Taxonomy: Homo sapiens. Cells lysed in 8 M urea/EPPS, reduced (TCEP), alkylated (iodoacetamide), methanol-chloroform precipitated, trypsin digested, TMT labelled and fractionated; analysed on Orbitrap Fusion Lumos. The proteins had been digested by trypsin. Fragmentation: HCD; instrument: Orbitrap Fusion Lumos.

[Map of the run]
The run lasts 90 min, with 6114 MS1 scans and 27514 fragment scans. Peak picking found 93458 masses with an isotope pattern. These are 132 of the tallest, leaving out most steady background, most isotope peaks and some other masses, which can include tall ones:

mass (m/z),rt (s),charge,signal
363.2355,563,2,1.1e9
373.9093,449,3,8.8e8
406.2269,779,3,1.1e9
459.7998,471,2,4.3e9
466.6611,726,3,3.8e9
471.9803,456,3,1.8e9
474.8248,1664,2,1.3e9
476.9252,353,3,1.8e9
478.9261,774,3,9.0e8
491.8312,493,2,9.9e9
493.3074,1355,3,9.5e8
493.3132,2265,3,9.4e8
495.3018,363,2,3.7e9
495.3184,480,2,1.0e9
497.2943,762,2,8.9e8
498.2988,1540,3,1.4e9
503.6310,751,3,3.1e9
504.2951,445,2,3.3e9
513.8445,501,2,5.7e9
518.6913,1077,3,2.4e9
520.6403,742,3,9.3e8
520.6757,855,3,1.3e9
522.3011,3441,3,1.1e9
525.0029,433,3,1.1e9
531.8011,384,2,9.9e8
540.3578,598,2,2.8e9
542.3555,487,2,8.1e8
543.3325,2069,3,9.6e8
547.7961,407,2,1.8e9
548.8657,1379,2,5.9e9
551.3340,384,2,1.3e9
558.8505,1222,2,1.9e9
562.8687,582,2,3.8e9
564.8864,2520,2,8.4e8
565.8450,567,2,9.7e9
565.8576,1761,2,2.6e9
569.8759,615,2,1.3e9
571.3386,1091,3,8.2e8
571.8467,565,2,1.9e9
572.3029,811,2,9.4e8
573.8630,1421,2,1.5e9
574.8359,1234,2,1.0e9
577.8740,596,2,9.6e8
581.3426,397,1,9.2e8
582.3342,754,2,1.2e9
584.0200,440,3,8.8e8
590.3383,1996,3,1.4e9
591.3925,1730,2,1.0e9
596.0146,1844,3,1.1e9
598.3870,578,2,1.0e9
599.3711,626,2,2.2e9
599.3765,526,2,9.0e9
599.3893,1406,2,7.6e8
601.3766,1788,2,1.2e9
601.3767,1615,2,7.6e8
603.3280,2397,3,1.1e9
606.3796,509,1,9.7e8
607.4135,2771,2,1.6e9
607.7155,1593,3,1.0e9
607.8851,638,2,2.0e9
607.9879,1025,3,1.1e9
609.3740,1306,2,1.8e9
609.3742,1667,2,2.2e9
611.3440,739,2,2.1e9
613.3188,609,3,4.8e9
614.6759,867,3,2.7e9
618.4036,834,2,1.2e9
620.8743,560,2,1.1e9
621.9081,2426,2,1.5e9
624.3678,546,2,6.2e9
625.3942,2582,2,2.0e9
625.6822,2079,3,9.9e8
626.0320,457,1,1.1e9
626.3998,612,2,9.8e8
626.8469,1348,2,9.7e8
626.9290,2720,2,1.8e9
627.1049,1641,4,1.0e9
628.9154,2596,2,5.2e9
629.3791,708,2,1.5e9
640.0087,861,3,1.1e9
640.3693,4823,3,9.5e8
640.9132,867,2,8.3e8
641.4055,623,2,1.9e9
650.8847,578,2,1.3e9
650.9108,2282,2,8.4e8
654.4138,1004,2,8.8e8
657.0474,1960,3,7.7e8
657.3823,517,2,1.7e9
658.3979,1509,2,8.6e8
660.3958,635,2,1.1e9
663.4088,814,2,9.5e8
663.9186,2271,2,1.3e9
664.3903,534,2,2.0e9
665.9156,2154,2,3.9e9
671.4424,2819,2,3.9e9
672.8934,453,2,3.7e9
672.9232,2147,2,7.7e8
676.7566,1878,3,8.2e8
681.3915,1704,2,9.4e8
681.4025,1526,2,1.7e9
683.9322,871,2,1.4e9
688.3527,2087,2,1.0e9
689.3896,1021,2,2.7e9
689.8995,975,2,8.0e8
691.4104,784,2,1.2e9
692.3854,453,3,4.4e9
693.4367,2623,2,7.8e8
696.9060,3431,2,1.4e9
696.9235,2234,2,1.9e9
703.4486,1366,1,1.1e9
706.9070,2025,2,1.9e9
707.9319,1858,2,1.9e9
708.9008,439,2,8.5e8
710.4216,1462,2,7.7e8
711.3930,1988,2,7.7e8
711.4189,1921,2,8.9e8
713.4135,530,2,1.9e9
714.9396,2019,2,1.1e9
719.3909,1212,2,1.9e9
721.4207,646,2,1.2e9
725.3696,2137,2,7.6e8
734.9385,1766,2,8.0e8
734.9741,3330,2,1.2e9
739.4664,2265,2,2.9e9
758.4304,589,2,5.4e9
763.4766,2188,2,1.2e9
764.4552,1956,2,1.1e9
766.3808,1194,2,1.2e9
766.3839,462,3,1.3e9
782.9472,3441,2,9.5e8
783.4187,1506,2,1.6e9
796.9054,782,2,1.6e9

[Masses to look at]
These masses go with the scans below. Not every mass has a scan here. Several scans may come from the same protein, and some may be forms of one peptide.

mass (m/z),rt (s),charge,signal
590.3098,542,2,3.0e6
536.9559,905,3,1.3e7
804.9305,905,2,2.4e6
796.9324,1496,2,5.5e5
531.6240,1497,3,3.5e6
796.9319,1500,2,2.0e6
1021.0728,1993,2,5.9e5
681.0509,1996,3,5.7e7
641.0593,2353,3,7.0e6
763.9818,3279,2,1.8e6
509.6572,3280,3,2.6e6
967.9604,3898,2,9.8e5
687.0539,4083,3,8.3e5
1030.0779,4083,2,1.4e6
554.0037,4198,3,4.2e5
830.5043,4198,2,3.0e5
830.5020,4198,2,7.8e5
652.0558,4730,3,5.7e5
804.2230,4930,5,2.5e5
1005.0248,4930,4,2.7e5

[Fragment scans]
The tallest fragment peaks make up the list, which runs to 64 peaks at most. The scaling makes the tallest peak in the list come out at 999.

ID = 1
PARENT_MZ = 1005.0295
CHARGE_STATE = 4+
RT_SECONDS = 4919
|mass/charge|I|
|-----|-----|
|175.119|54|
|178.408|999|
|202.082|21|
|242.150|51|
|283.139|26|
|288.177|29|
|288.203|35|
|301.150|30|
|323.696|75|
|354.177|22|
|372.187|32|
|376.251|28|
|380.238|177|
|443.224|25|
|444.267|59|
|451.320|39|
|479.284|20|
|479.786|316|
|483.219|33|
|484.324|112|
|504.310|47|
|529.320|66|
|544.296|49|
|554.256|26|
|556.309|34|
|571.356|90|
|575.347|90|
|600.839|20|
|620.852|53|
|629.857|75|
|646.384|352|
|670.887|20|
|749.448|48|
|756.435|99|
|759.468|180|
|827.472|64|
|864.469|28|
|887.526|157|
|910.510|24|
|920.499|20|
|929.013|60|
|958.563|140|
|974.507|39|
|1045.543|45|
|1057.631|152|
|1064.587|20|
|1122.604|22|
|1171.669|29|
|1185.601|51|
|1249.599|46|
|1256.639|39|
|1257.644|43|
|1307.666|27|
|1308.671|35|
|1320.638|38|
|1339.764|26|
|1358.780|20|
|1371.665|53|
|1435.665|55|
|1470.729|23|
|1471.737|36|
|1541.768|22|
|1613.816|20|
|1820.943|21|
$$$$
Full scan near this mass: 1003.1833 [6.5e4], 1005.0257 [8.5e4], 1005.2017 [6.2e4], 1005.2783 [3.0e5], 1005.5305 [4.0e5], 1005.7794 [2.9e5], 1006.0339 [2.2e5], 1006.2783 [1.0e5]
Peak annotations: {"y1+": 175.119, "y2+": 288.203, "y4+": 484.324, "y5+": 571.356, "y7+": 756.435, "y8+": 827.472, "y9+": 974.507, "y10+": 1045.543, "y12+": 1249.599, "y13+": 1320.638, "y14+": 1435.665, "b1+": 376.251, "b2+": 504.310, "b3+": 575.347, "b4+": 646.384, "b5+": 759.468, "b6+": 887.526, "b7+": 958.563, "b8+": 1057.631, "b9+": 1171.669, "y9-CH4SO+": 910.510, "y13-CH4SO+": 1256.639, "y14-CH4SO+": 1371.665, "y15-CH4SO+": 1470.729, "y16-CH4SO+": 1541.768, "y25-H2O++": 1185.601, "y31-H2O++": 1471.737, "b11-H2O+": 1339.764, "internal NS": 202.082, "internal LQ": 242.150, "internal VNS-H2O": 283.139, "internal VNS": 301.150, "internal AVNS": 372.187, "y13-CH4SO+ M+1": 1257.644}
ID: [+304.2071]-AQAALQAVNSVQSGNLALAASAAAVDAGM[+15.9949]AM[+15.9949]AGQSPVLR
Confidence: firm
Source protein: Polypyrimidine tract-binding protein 1 (PTBP1, P26599)

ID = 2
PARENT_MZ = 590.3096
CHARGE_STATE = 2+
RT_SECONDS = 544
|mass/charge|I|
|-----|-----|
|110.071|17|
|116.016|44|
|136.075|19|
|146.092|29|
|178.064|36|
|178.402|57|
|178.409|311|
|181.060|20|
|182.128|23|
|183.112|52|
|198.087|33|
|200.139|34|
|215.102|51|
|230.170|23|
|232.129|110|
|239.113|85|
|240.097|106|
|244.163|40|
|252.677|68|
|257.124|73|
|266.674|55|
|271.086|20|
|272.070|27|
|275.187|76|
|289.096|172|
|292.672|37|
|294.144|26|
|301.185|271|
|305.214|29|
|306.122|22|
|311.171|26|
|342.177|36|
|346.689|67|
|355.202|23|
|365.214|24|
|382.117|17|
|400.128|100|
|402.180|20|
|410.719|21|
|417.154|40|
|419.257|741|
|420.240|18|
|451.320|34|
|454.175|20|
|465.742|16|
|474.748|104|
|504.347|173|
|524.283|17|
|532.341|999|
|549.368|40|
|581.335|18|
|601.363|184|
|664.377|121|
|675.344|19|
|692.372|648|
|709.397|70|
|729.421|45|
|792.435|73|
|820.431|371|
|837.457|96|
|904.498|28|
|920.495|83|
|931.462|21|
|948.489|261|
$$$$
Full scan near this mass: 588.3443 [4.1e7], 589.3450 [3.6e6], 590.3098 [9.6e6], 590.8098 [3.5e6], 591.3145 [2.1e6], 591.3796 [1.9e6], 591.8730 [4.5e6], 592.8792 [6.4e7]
Peak annotations: {"y2+": 232.129, "b1+": 419.257, "b2+": 532.341, "b3+": 692.372, "b4+": 820.431, "b5+": 948.489, "y2-NH3+": 215.102, "y3-H2O+": 342.177, "b3-NH3+": 675.344, "b5-NH3+": 931.462, "a2+": 504.347, "a3+": 664.377, "a4+": 792.435, "a5+": 920.495, "internal QQ": 257.124, "internal C[+57.0215]Q": 289.096, "internal IC[+57.0215]Q": 402.180, "internal C[+57.0215]QQ": 417.154, "cleaved tag": 305.214}
ID: [+304.2071]-NIC[+57.0215]QQVN
Confidence: fair
Other candidates: [+304.2071]-NLC[+57.0215]QQVN (speculative)
Source protein: Eukaryotic translation initiation factor 3 subunit A (EIF3A, Q14152) (or a close relative)

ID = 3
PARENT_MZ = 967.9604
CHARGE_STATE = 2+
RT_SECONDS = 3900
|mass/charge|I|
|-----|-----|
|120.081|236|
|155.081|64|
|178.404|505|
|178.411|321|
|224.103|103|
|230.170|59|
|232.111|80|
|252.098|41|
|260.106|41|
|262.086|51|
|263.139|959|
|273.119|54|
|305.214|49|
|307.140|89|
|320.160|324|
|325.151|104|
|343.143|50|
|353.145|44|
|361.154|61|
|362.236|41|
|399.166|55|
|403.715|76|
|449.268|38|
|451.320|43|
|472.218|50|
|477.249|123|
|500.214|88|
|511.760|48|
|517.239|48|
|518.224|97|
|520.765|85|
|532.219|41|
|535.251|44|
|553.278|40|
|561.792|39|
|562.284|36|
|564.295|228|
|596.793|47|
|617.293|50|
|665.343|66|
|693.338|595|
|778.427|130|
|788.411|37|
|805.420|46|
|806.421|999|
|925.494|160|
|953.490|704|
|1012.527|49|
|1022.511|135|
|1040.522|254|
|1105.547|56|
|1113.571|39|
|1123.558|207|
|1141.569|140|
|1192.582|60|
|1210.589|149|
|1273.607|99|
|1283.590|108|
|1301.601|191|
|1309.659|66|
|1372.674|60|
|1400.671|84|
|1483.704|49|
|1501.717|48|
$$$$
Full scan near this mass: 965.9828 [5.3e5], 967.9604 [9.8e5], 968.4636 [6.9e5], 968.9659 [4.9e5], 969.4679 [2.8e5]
Peak annotations: {"y2+": 263.139, "y3+": 320.160, "y5+": 535.251, "b1+": 362.236, "b2+": 449.268, "b3+": 564.295, "b4+": 693.338, "b5+": 806.421, "b6+": 953.490, "b7+": 1040.522, "b8+": 1141.569, "b9+": 1301.601, "b10+": 1400.671, "b11+": 1501.717, "y5-H2O+": 517.239, "y5-NH3+": 518.224, "y6-NH3+": 617.293, "b5-H2O+": 788.411, "b7-H2O+": 1022.511, "b8-H2O+": 1123.558, "b9-H2O+": 1283.590, "b11-H2O+": 1483.704, "a4+": 665.343, "a5+": 778.427, "a6+": 925.494, "a7+": 1012.527, "a8+": 1113.571, "a9+": 1273.607, "a10+": 1372.674, "internal GP": 155.081, "internal C[+57.0215]V-CO": 232.111, "internal C[+57.0215]V": 260.106, "internal TC[+57.0215]": 262.086, "internal TNG": 273.119, "internal TC[+57.0215]V-H2O": 343.143, "internal TC[+57.0215]V": 361.154, "imm. F": 120.081, "cleaved tag": 305.214}
ID: [+304.2071]-GSDELFSTC[+57.0215]VTNGPF
Confidence: firm
Source protein: Polypyrimidine tract-binding protein 1 (PTBP1, P26599)

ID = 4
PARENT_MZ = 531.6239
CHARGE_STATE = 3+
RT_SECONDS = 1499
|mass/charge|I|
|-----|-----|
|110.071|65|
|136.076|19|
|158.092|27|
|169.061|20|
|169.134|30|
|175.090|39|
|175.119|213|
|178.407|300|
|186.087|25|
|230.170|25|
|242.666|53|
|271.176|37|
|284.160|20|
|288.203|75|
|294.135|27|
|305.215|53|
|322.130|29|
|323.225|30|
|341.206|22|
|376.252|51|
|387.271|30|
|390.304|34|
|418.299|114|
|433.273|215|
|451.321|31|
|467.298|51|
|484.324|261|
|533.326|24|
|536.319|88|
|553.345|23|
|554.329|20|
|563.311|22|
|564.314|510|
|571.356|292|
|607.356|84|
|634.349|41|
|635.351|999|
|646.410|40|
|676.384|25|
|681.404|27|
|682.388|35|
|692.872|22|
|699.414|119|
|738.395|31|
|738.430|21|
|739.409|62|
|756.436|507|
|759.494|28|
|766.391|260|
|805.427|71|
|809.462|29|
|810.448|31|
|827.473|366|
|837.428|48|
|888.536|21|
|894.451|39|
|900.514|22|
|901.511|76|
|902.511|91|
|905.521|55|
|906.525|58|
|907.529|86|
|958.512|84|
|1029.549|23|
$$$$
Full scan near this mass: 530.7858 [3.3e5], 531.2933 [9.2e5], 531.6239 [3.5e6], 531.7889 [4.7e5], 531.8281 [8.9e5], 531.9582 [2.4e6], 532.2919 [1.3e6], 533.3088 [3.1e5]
Relative to scan 1, this peptide measures about 2424.24 Da lighter. Shared peaks include that scan's b1+, y1+, y2+, y4+, y5+, y7+ and y8+.
Peak annotations: {"y1+": 175.119, "y2+": 288.203, "y3+": 387.271, "y4+": 484.324, "y4++": 242.666, "y5+": 571.356, "y6+": 699.414, "y7+": 756.436, "y8+": 827.473, "y9+": 958.512, "y10+": 1029.549, "b1+": 376.252, "b2+": 433.273, "b3+": 564.314, "b4+": 635.351, "b5+": 766.391, "b6+": 837.428, "b7+": 894.451, "y1-NH3+": 158.092, "y2-NH3+": 271.176, "y4-NH3+": 467.298, "y5-H2O+": 553.345, "y5-NH3+": 554.329, "y6-H2O+": 681.404, "y6-NH3+": 682.388, "y6-H2O++": 341.206, "y7-H2O+": 738.430, "y7-NH3+": 739.409, "y8-H2O+": 809.462, "y8-NH3+": 810.448, "a3+": 536.319, "a4+": 607.356, "a5+": 738.395, "internal GQ": 186.087, "internal SPV": 284.160, "cleaved tag": 305.215}
ID: [+304.2071]-AGMAMAGQSPVLR
Confidence: firm
Source protein: Polypyrimidine tract-binding protein 1 (PTBP1, P26599)

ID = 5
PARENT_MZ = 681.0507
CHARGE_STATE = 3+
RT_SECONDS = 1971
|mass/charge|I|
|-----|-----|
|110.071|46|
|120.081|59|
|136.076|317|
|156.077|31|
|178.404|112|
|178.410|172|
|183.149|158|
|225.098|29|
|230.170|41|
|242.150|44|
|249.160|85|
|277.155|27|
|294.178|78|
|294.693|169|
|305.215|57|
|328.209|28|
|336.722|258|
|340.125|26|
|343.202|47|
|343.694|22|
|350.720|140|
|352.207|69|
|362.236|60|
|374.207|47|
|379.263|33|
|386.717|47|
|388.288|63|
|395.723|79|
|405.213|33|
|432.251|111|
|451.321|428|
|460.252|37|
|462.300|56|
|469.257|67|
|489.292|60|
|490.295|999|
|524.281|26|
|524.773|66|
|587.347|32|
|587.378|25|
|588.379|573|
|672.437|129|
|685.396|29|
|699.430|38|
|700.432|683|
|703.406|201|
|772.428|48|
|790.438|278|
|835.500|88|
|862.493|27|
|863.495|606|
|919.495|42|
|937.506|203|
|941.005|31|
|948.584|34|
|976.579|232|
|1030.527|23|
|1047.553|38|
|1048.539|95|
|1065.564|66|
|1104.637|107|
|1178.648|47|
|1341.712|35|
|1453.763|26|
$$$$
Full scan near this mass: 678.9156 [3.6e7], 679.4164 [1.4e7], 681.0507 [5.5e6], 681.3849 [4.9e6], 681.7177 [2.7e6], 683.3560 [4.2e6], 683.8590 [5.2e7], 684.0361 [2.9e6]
Peak annotations: {"y1+": 451.321, "y2+": 588.379, "y2++": 294.693, "y3+": 703.406, "y3++": 352.207, "y4+": 790.438, "y4++": 395.723, "y5+": 937.506, "y5++": 469.257, "y6+": 1065.564, "y7+": 1178.648, "y8+": 1341.712, "b1+": 362.236, "b2+": 490.295, "b3+": 587.347, "b4+": 700.432, "b5+": 863.495, "b6+": 976.579, "b7+": 1104.637, "b10+": 1453.763, "y3-H2O+": 685.396, "y3-NH3++": 343.694, "y4-H2O+": 772.428, "y4-H2O++": 386.717, "y5-H2O+": 919.495, "y5-H2O++": 460.252, "y6-H2O+": 1047.553, "y6-NH3+": 1048.539, "y6-H2O++": 524.281, "y6-NH3++": 524.773, "a2+": 462.300, "a4+": 672.437, "a5+": 835.500, "a6+": 948.584, "internal IQ": 242.150, "internal IY-CO": 249.160, "internal IY": 277.155, "internal SN[+0.9840]H": 340.125, "internal PIY": 374.207, "internal YIQ": 405.213, "imm. H": 110.071, "imm. F": 120.081, "imm. Y": 136.076, "cleaved tag": 305.215}
ID: [+304.2071]-GQPIYIQFSN[+0.9840]HK[+304.2071]
Confidence: firm
Source protein: Polypyrimidine tract-binding protein 1 (PTBP1, P26599)

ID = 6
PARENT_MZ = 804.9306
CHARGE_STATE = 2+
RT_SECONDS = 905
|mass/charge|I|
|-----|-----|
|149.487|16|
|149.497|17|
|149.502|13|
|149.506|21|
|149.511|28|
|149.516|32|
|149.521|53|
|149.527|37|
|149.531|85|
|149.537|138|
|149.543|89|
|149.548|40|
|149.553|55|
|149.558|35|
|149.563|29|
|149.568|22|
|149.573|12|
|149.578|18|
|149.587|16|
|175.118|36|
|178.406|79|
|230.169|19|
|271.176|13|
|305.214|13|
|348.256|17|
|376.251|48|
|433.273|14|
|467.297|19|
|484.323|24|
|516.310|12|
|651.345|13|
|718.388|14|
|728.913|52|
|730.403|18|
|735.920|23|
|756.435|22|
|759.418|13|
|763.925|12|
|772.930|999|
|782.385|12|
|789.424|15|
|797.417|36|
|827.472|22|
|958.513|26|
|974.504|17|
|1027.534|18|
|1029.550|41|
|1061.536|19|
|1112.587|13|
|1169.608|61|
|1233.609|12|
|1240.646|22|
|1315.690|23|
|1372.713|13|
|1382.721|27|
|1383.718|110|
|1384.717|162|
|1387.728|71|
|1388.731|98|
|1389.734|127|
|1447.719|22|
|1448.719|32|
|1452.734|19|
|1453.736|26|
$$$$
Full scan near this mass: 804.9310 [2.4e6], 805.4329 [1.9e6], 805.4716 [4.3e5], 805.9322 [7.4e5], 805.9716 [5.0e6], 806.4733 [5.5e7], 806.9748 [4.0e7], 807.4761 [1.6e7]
Relative to scan 4, this peptide measures about 16.00 Da heavier. Recurring here: scan 4's b1+, b2+, y1+, y4+, y7+, y8+, y9+ and y10+. Moved by the same mass: scan 4's b4+ to 651.345, b5+ to 782.385.
Peak annotations: {"y1+": 175.118, "y4+": 484.323, "y7+": 756.435, "y8+": 827.472, "y9+": 958.513, "y10+": 1029.550, "y12+": 1233.609, "b1+": 376.251, "b2+": 433.273, "b4+": 651.345, "b5+": 782.385, "y2-NH3+": 271.176, "y4-NH3+": 467.297, "y11-CH4SO+": 1112.587, "y12-CH4SO+": 1169.608, "b3-CH4SO+": 516.310, "b5-CH4SO+": 718.388, "b6-CH4SO+": 789.424, "b8-CH4SO+": 974.504, "b9-CH4SO+": 1061.536, "a1+": 348.256, "p-CH4SO++": 772.930, "cleaved tag": 305.214}
ID: [+304.2071]-AGM[+15.9949]AMAGQSPVLR
Confidence: good
Source protein: Polypyrimidine tract-binding protein 1 (PTBP1, P26599)

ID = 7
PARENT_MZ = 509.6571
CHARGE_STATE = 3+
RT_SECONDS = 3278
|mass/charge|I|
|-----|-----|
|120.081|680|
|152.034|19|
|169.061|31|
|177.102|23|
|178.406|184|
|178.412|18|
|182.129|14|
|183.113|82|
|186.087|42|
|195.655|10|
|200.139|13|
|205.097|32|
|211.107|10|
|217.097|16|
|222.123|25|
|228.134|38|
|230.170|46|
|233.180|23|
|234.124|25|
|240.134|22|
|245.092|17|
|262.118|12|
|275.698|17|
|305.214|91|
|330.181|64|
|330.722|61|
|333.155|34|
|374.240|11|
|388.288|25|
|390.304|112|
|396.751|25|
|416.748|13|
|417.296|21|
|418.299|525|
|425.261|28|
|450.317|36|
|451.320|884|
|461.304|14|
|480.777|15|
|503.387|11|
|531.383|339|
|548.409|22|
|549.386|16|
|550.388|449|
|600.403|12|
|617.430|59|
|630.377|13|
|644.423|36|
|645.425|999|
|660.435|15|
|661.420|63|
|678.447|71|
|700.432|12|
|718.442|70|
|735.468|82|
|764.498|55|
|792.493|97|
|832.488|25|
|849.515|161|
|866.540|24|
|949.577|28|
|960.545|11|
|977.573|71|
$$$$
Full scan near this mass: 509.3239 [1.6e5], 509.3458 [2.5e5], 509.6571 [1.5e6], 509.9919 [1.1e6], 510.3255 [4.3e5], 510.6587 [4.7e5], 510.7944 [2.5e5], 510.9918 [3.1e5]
Peak annotations: {"y1+": 451.320, "y2+": 550.388, "y2++": 275.698, "y3+": 678.447, "y4+": 735.468, "b1+": 418.299, "b2+": 531.383, "b3+": 645.425, "b4+": 792.493, "b5+": 849.515, "b6+": 977.573, "y3-H2O+": 660.435, "y3-NH3+": 661.420, "y4-NH3+": 718.442, "b5-NH3+": 832.488, "b6-NH3+": 960.545, "a1+": 390.304, "a2+": 503.387, "a3+": 617.430, "a4+": 764.498, "a6+": 949.577, "internal FG-CO": 177.102, "internal GQ": 186.087, "internal LN-CO": 200.139, "internal FG": 205.097, "internal LN": 228.134, "internal NF-CO": 234.124, "internal NF": 262.118, "internal FGQ": 333.155, "imm. F": 120.081, "cleaved tag": 305.214}
ID: [+304.2071]-ILNFGQVK[+304.2071]
Confidence: firm
Source protein: Phosphatidylserine decarboxylase proenzyme, mitochondrial (PISD, Q9UG56)

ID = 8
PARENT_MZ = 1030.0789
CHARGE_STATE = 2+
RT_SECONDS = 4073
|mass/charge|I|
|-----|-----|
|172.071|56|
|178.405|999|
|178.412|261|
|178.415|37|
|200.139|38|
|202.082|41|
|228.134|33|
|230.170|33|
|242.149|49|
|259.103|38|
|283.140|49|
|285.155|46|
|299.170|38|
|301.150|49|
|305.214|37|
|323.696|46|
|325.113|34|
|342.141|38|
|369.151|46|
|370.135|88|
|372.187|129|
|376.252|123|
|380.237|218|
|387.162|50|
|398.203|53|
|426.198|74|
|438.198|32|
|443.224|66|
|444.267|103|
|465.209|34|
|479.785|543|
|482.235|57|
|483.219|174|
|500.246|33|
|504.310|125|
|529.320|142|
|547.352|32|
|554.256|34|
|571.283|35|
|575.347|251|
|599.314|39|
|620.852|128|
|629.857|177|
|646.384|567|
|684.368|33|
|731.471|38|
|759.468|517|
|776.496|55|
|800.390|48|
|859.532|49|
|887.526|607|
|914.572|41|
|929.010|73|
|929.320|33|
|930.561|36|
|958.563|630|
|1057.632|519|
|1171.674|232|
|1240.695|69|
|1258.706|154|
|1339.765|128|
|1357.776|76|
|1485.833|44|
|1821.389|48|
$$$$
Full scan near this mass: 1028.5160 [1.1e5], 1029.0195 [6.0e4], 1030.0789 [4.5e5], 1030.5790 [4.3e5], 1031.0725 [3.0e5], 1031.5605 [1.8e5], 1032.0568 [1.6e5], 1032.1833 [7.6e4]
Compared with scan 1, the neutral mass is about 1957.95 Da lighter. Shared peaks include scan 1's b2+, b3+, b4+, b5+, b6+, b7+, b8+ and b9+.
Peak annotations: {"b1+": 376.252, "b2+": 504.310, "b3+": 575.347, "b4+": 646.384, "b5+": 759.468, "b6+": 887.526, "b7+": 958.563, "b8+": 1057.632, "b9+": 1171.674, "b10+": 1258.706, "b11+": 1357.776, "b12+": 1485.833, "y7-H2O+": 684.368, "b10-H2O+": 1240.695, "b11-H2O+": 1339.765, "a3+": 547.352, "a5+": 731.471, "a6+": 859.532, "internal GN": 172.071, "internal VQ-CO": 200.139, "internal NS": 202.082, "internal VQ": 228.134, "internal LQ": 242.149, "internal SGN": 259.103, "internal VNS-H2O": 283.140, "internal AVN": 285.155, "internal QAV": 299.170, "internal VNS": 301.150, "internal AVNS": 372.187, "internal QSGN": 387.162, "cleaved tag": 305.214}
ID: [+304.2071]-AQAALQAVNSVQSGNLAL
Confidence: firm
Source protein: Polypyrimidine tract-binding protein 1 (PTBP1, P26599)

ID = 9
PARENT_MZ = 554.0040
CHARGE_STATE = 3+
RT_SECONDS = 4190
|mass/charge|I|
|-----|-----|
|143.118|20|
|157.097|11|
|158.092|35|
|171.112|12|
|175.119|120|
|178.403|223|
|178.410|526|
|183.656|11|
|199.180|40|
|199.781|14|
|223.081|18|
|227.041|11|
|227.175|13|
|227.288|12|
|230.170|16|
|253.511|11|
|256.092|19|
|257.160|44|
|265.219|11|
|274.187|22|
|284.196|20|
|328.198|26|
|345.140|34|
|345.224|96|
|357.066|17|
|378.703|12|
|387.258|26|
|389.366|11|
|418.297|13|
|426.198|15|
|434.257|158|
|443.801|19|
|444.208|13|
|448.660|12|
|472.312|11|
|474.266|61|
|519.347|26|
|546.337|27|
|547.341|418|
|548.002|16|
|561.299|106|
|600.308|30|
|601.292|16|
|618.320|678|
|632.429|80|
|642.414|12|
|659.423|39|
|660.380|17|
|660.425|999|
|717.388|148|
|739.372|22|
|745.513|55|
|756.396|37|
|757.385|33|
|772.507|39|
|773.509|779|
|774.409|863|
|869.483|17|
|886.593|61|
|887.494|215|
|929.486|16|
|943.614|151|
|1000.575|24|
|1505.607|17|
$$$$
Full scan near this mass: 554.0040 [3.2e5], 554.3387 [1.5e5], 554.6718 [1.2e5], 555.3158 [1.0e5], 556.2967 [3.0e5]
Peak annotations: {"y1+": 175.119, "y2+": 274.187, "y3+": 345.224, "y4+": 474.266, "y5+": 561.299, "y6+": 618.320, "y7+": 717.388, "y8+": 774.409, "y9+": 887.494, "y10+": 1000.575, "b1+": 434.257, "b2+": 547.341, "b3+": 660.425, "b4+": 773.509, "b5+": 886.593, "b6+": 943.614, "y1-NH3+": 158.092, "y2-NH3+": 257.160, "y3-NH3+": 328.198, "y6-H2O+": 600.308, "y6-NH3+": 601.292, "y8-H2O+": 756.396, "y8-NH3+": 757.385, "y8-H2O++": 378.703, "y9-H2O+": 869.483, "b3-H2O+": 642.414, "a2+": 519.347, "a3+": 632.429, "a4+": 745.513, "p-H2O+++": 548.002, "internal LG-CO": 143.118, "internal GV": 157.097, "internal LG": 171.112, "internal LL-CO": 199.180, "internal LL": 227.175, "internal LLG": 284.196, "internal GSEA": 345.140}
ID: [+304.2071]-ELLLLGVGSEAVR
Confidence: firm
Source protein: von Willebrand factor A domain-containing protein 2 (VWA2, Q5GFL6)

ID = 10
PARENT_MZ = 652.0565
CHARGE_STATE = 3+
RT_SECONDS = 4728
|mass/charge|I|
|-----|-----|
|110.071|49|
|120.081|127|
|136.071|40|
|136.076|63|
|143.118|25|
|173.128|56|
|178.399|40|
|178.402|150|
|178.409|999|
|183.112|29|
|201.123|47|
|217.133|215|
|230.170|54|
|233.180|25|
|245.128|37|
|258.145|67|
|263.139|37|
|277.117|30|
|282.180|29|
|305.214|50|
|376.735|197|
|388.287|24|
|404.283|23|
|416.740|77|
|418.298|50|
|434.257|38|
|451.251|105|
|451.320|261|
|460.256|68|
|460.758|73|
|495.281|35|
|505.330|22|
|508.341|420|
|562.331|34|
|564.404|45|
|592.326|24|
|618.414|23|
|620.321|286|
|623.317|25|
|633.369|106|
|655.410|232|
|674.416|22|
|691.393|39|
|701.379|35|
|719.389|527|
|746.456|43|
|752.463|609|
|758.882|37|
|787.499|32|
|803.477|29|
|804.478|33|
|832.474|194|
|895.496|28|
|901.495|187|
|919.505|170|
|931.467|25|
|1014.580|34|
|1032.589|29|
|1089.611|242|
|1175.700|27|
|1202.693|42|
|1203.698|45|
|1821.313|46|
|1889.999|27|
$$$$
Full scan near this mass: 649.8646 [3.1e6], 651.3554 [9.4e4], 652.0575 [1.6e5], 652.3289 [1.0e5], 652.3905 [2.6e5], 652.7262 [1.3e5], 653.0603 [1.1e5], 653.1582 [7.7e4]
Peak annotations: {"y1+": 451.320, "y2+": 508.341, "y3+": 655.410, "y4+": 752.463, "y4++": 376.735, "b1+": 434.257, "b3+": 620.321, "b4+": 719.389, "b5+": 832.474, "b6+": 919.505, "b7+": 1032.589, "b8+": 1089.611, "b9+": 1202.693, "b4-H2O+": 701.379, "b6-H2O+": 901.495, "b7-H2O+": 1014.580, "a3+": 592.326, "a4+": 691.393, "a5+": 804.478, "internal IS-CO": 173.128, "internal IS-H2O": 183.112, "internal IS": 201.123, "internal PF-CO": 217.133, "internal PF": 245.128, "internal SLG": 258.145, "imm. F": 120.081, "cleaved tag": 305.214, "b9+ M+1": 1203.698}
ID: [+304.2071]-EGEVISLGLPFGK[+304.2071]
Confidence: firm
Source protein: Polypyrimidine tract-binding protein 1 (PTBP1, P26599)

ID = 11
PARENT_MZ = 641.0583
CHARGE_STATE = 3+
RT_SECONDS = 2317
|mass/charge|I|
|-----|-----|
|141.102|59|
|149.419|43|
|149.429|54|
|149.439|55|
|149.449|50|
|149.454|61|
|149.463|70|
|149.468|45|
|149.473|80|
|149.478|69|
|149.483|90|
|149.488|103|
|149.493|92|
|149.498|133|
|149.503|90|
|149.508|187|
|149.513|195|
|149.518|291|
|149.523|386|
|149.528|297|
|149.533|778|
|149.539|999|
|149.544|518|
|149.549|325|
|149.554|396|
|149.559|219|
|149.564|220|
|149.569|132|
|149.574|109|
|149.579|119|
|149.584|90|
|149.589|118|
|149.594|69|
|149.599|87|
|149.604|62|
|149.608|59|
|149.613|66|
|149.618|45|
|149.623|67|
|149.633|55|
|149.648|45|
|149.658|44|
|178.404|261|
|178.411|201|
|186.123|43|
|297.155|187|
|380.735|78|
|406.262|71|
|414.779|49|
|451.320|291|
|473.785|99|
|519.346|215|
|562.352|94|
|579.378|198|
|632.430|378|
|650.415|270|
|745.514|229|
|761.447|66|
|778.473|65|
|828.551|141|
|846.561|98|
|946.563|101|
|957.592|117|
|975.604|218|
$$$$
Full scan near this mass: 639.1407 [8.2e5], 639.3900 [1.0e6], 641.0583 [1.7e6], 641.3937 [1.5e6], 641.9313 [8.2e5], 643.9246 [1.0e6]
Peak annotations: {"y1+": 451.320, "y2+": 579.378, "y3+": 650.415, "y4+": 778.473, "y6+": 946.563, "y6++": 473.785, "b1+": 406.262, "b2+": 519.346, "b3+": 632.430, "b4+": 745.514, "b5+": 846.561, "b6+": 975.604, "y2-NH3+": 562.352, "y4-NH3+": 761.447, "b5-H2O+": 828.551, "b6-H2O+": 957.592, "internal PAQ": 297.155}
ID: [+304.2071]-TLILTEPAQAQK[+304.2071]
Confidence: firm
Source protein: Integrator complex subunit 3 (INTS3, Q68E01)

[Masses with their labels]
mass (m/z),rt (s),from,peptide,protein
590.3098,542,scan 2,[+304.2071]-NIC[+57.0215]QQVN (I or L uncertain),EIF3A (or a close relative)
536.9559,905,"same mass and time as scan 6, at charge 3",[+304.2071]-AGM[+15.9949]AMAGQSPVLR,PTBP1
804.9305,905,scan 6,[+304.2071]-AGM[+15.9949]AMAGQSPVLR,PTBP1
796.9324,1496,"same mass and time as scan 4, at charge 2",[+304.2071]-AGMAMAGQSPVLR,PTBP1
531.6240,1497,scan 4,[+304.2071]-AGMAMAGQSPVLR,PTBP1
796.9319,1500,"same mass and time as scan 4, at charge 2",[+304.2071]-AGMAMAGQSPVLR,PTBP1
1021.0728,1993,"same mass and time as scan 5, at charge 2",[+304.2071]-GQPIYIQFSN[+0.9840]HK[+304.2071],PTBP1
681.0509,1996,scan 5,[+304.2071]-GQPIYIQFSN[+0.9840]HK[+304.2071],PTBP1
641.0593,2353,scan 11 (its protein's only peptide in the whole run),[+304.2071]-TLILTEPAQAQK[+304.2071],INTS3 (rests on one peptide)
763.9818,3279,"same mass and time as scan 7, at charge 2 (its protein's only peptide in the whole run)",[+304.2071]-ILNFGQVK[+304.2071],PISD (rests on one peptide)
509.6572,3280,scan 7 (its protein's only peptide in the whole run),[+304.2071]-ILNFGQVK[+304.2071],PISD (rests on one peptide)
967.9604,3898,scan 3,[+304.2071]-GSDELFSTC[+57.0215]VTNGPF,PTBP1
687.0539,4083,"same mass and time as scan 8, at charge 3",[+304.2071]-AQAALQAVNSVQSGNLAL,PTBP1
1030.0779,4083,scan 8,[+304.2071]-AQAALQAVNSVQSGNLAL,PTBP1
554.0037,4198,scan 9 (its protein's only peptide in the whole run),[+304.2071]-ELLLLGVGSEAVR,VWA2 (rests on one peptide)
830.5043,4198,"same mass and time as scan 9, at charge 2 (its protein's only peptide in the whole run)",[+304.2071]-ELLLLGVGSEAVR,VWA2 (rests on one peptide)
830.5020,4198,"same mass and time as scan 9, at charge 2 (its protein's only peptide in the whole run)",[+304.2071]-ELLLLGVGSEAVR,VWA2 (rests on one peptide)
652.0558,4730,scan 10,[+304.2071]-EGEVISLGLPFGK[+304.2071],PTBP1
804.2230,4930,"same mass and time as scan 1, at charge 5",[+304.2071]-AQAALQAVNSVQSGNLALAASAAAVDAGM[+15.9949]AM[+15.9949]AGQSPVLR,PTBP1
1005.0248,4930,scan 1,[+304.2071]-AQAALQAVNSVQSGNLALAASAAAVDAGM[+15.9949]AM[+15.9949]AGQSPVLR,PTBP1

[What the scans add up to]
- Scans 1, 3, 4, 5, 6, 8 and 10: 6 peptides of Polypyrimidine tract-binding protein 1 (PTBP1, P26599). These scans cover residues 15-29, 72-84, 123-134 and 147-185 of its 557 residues.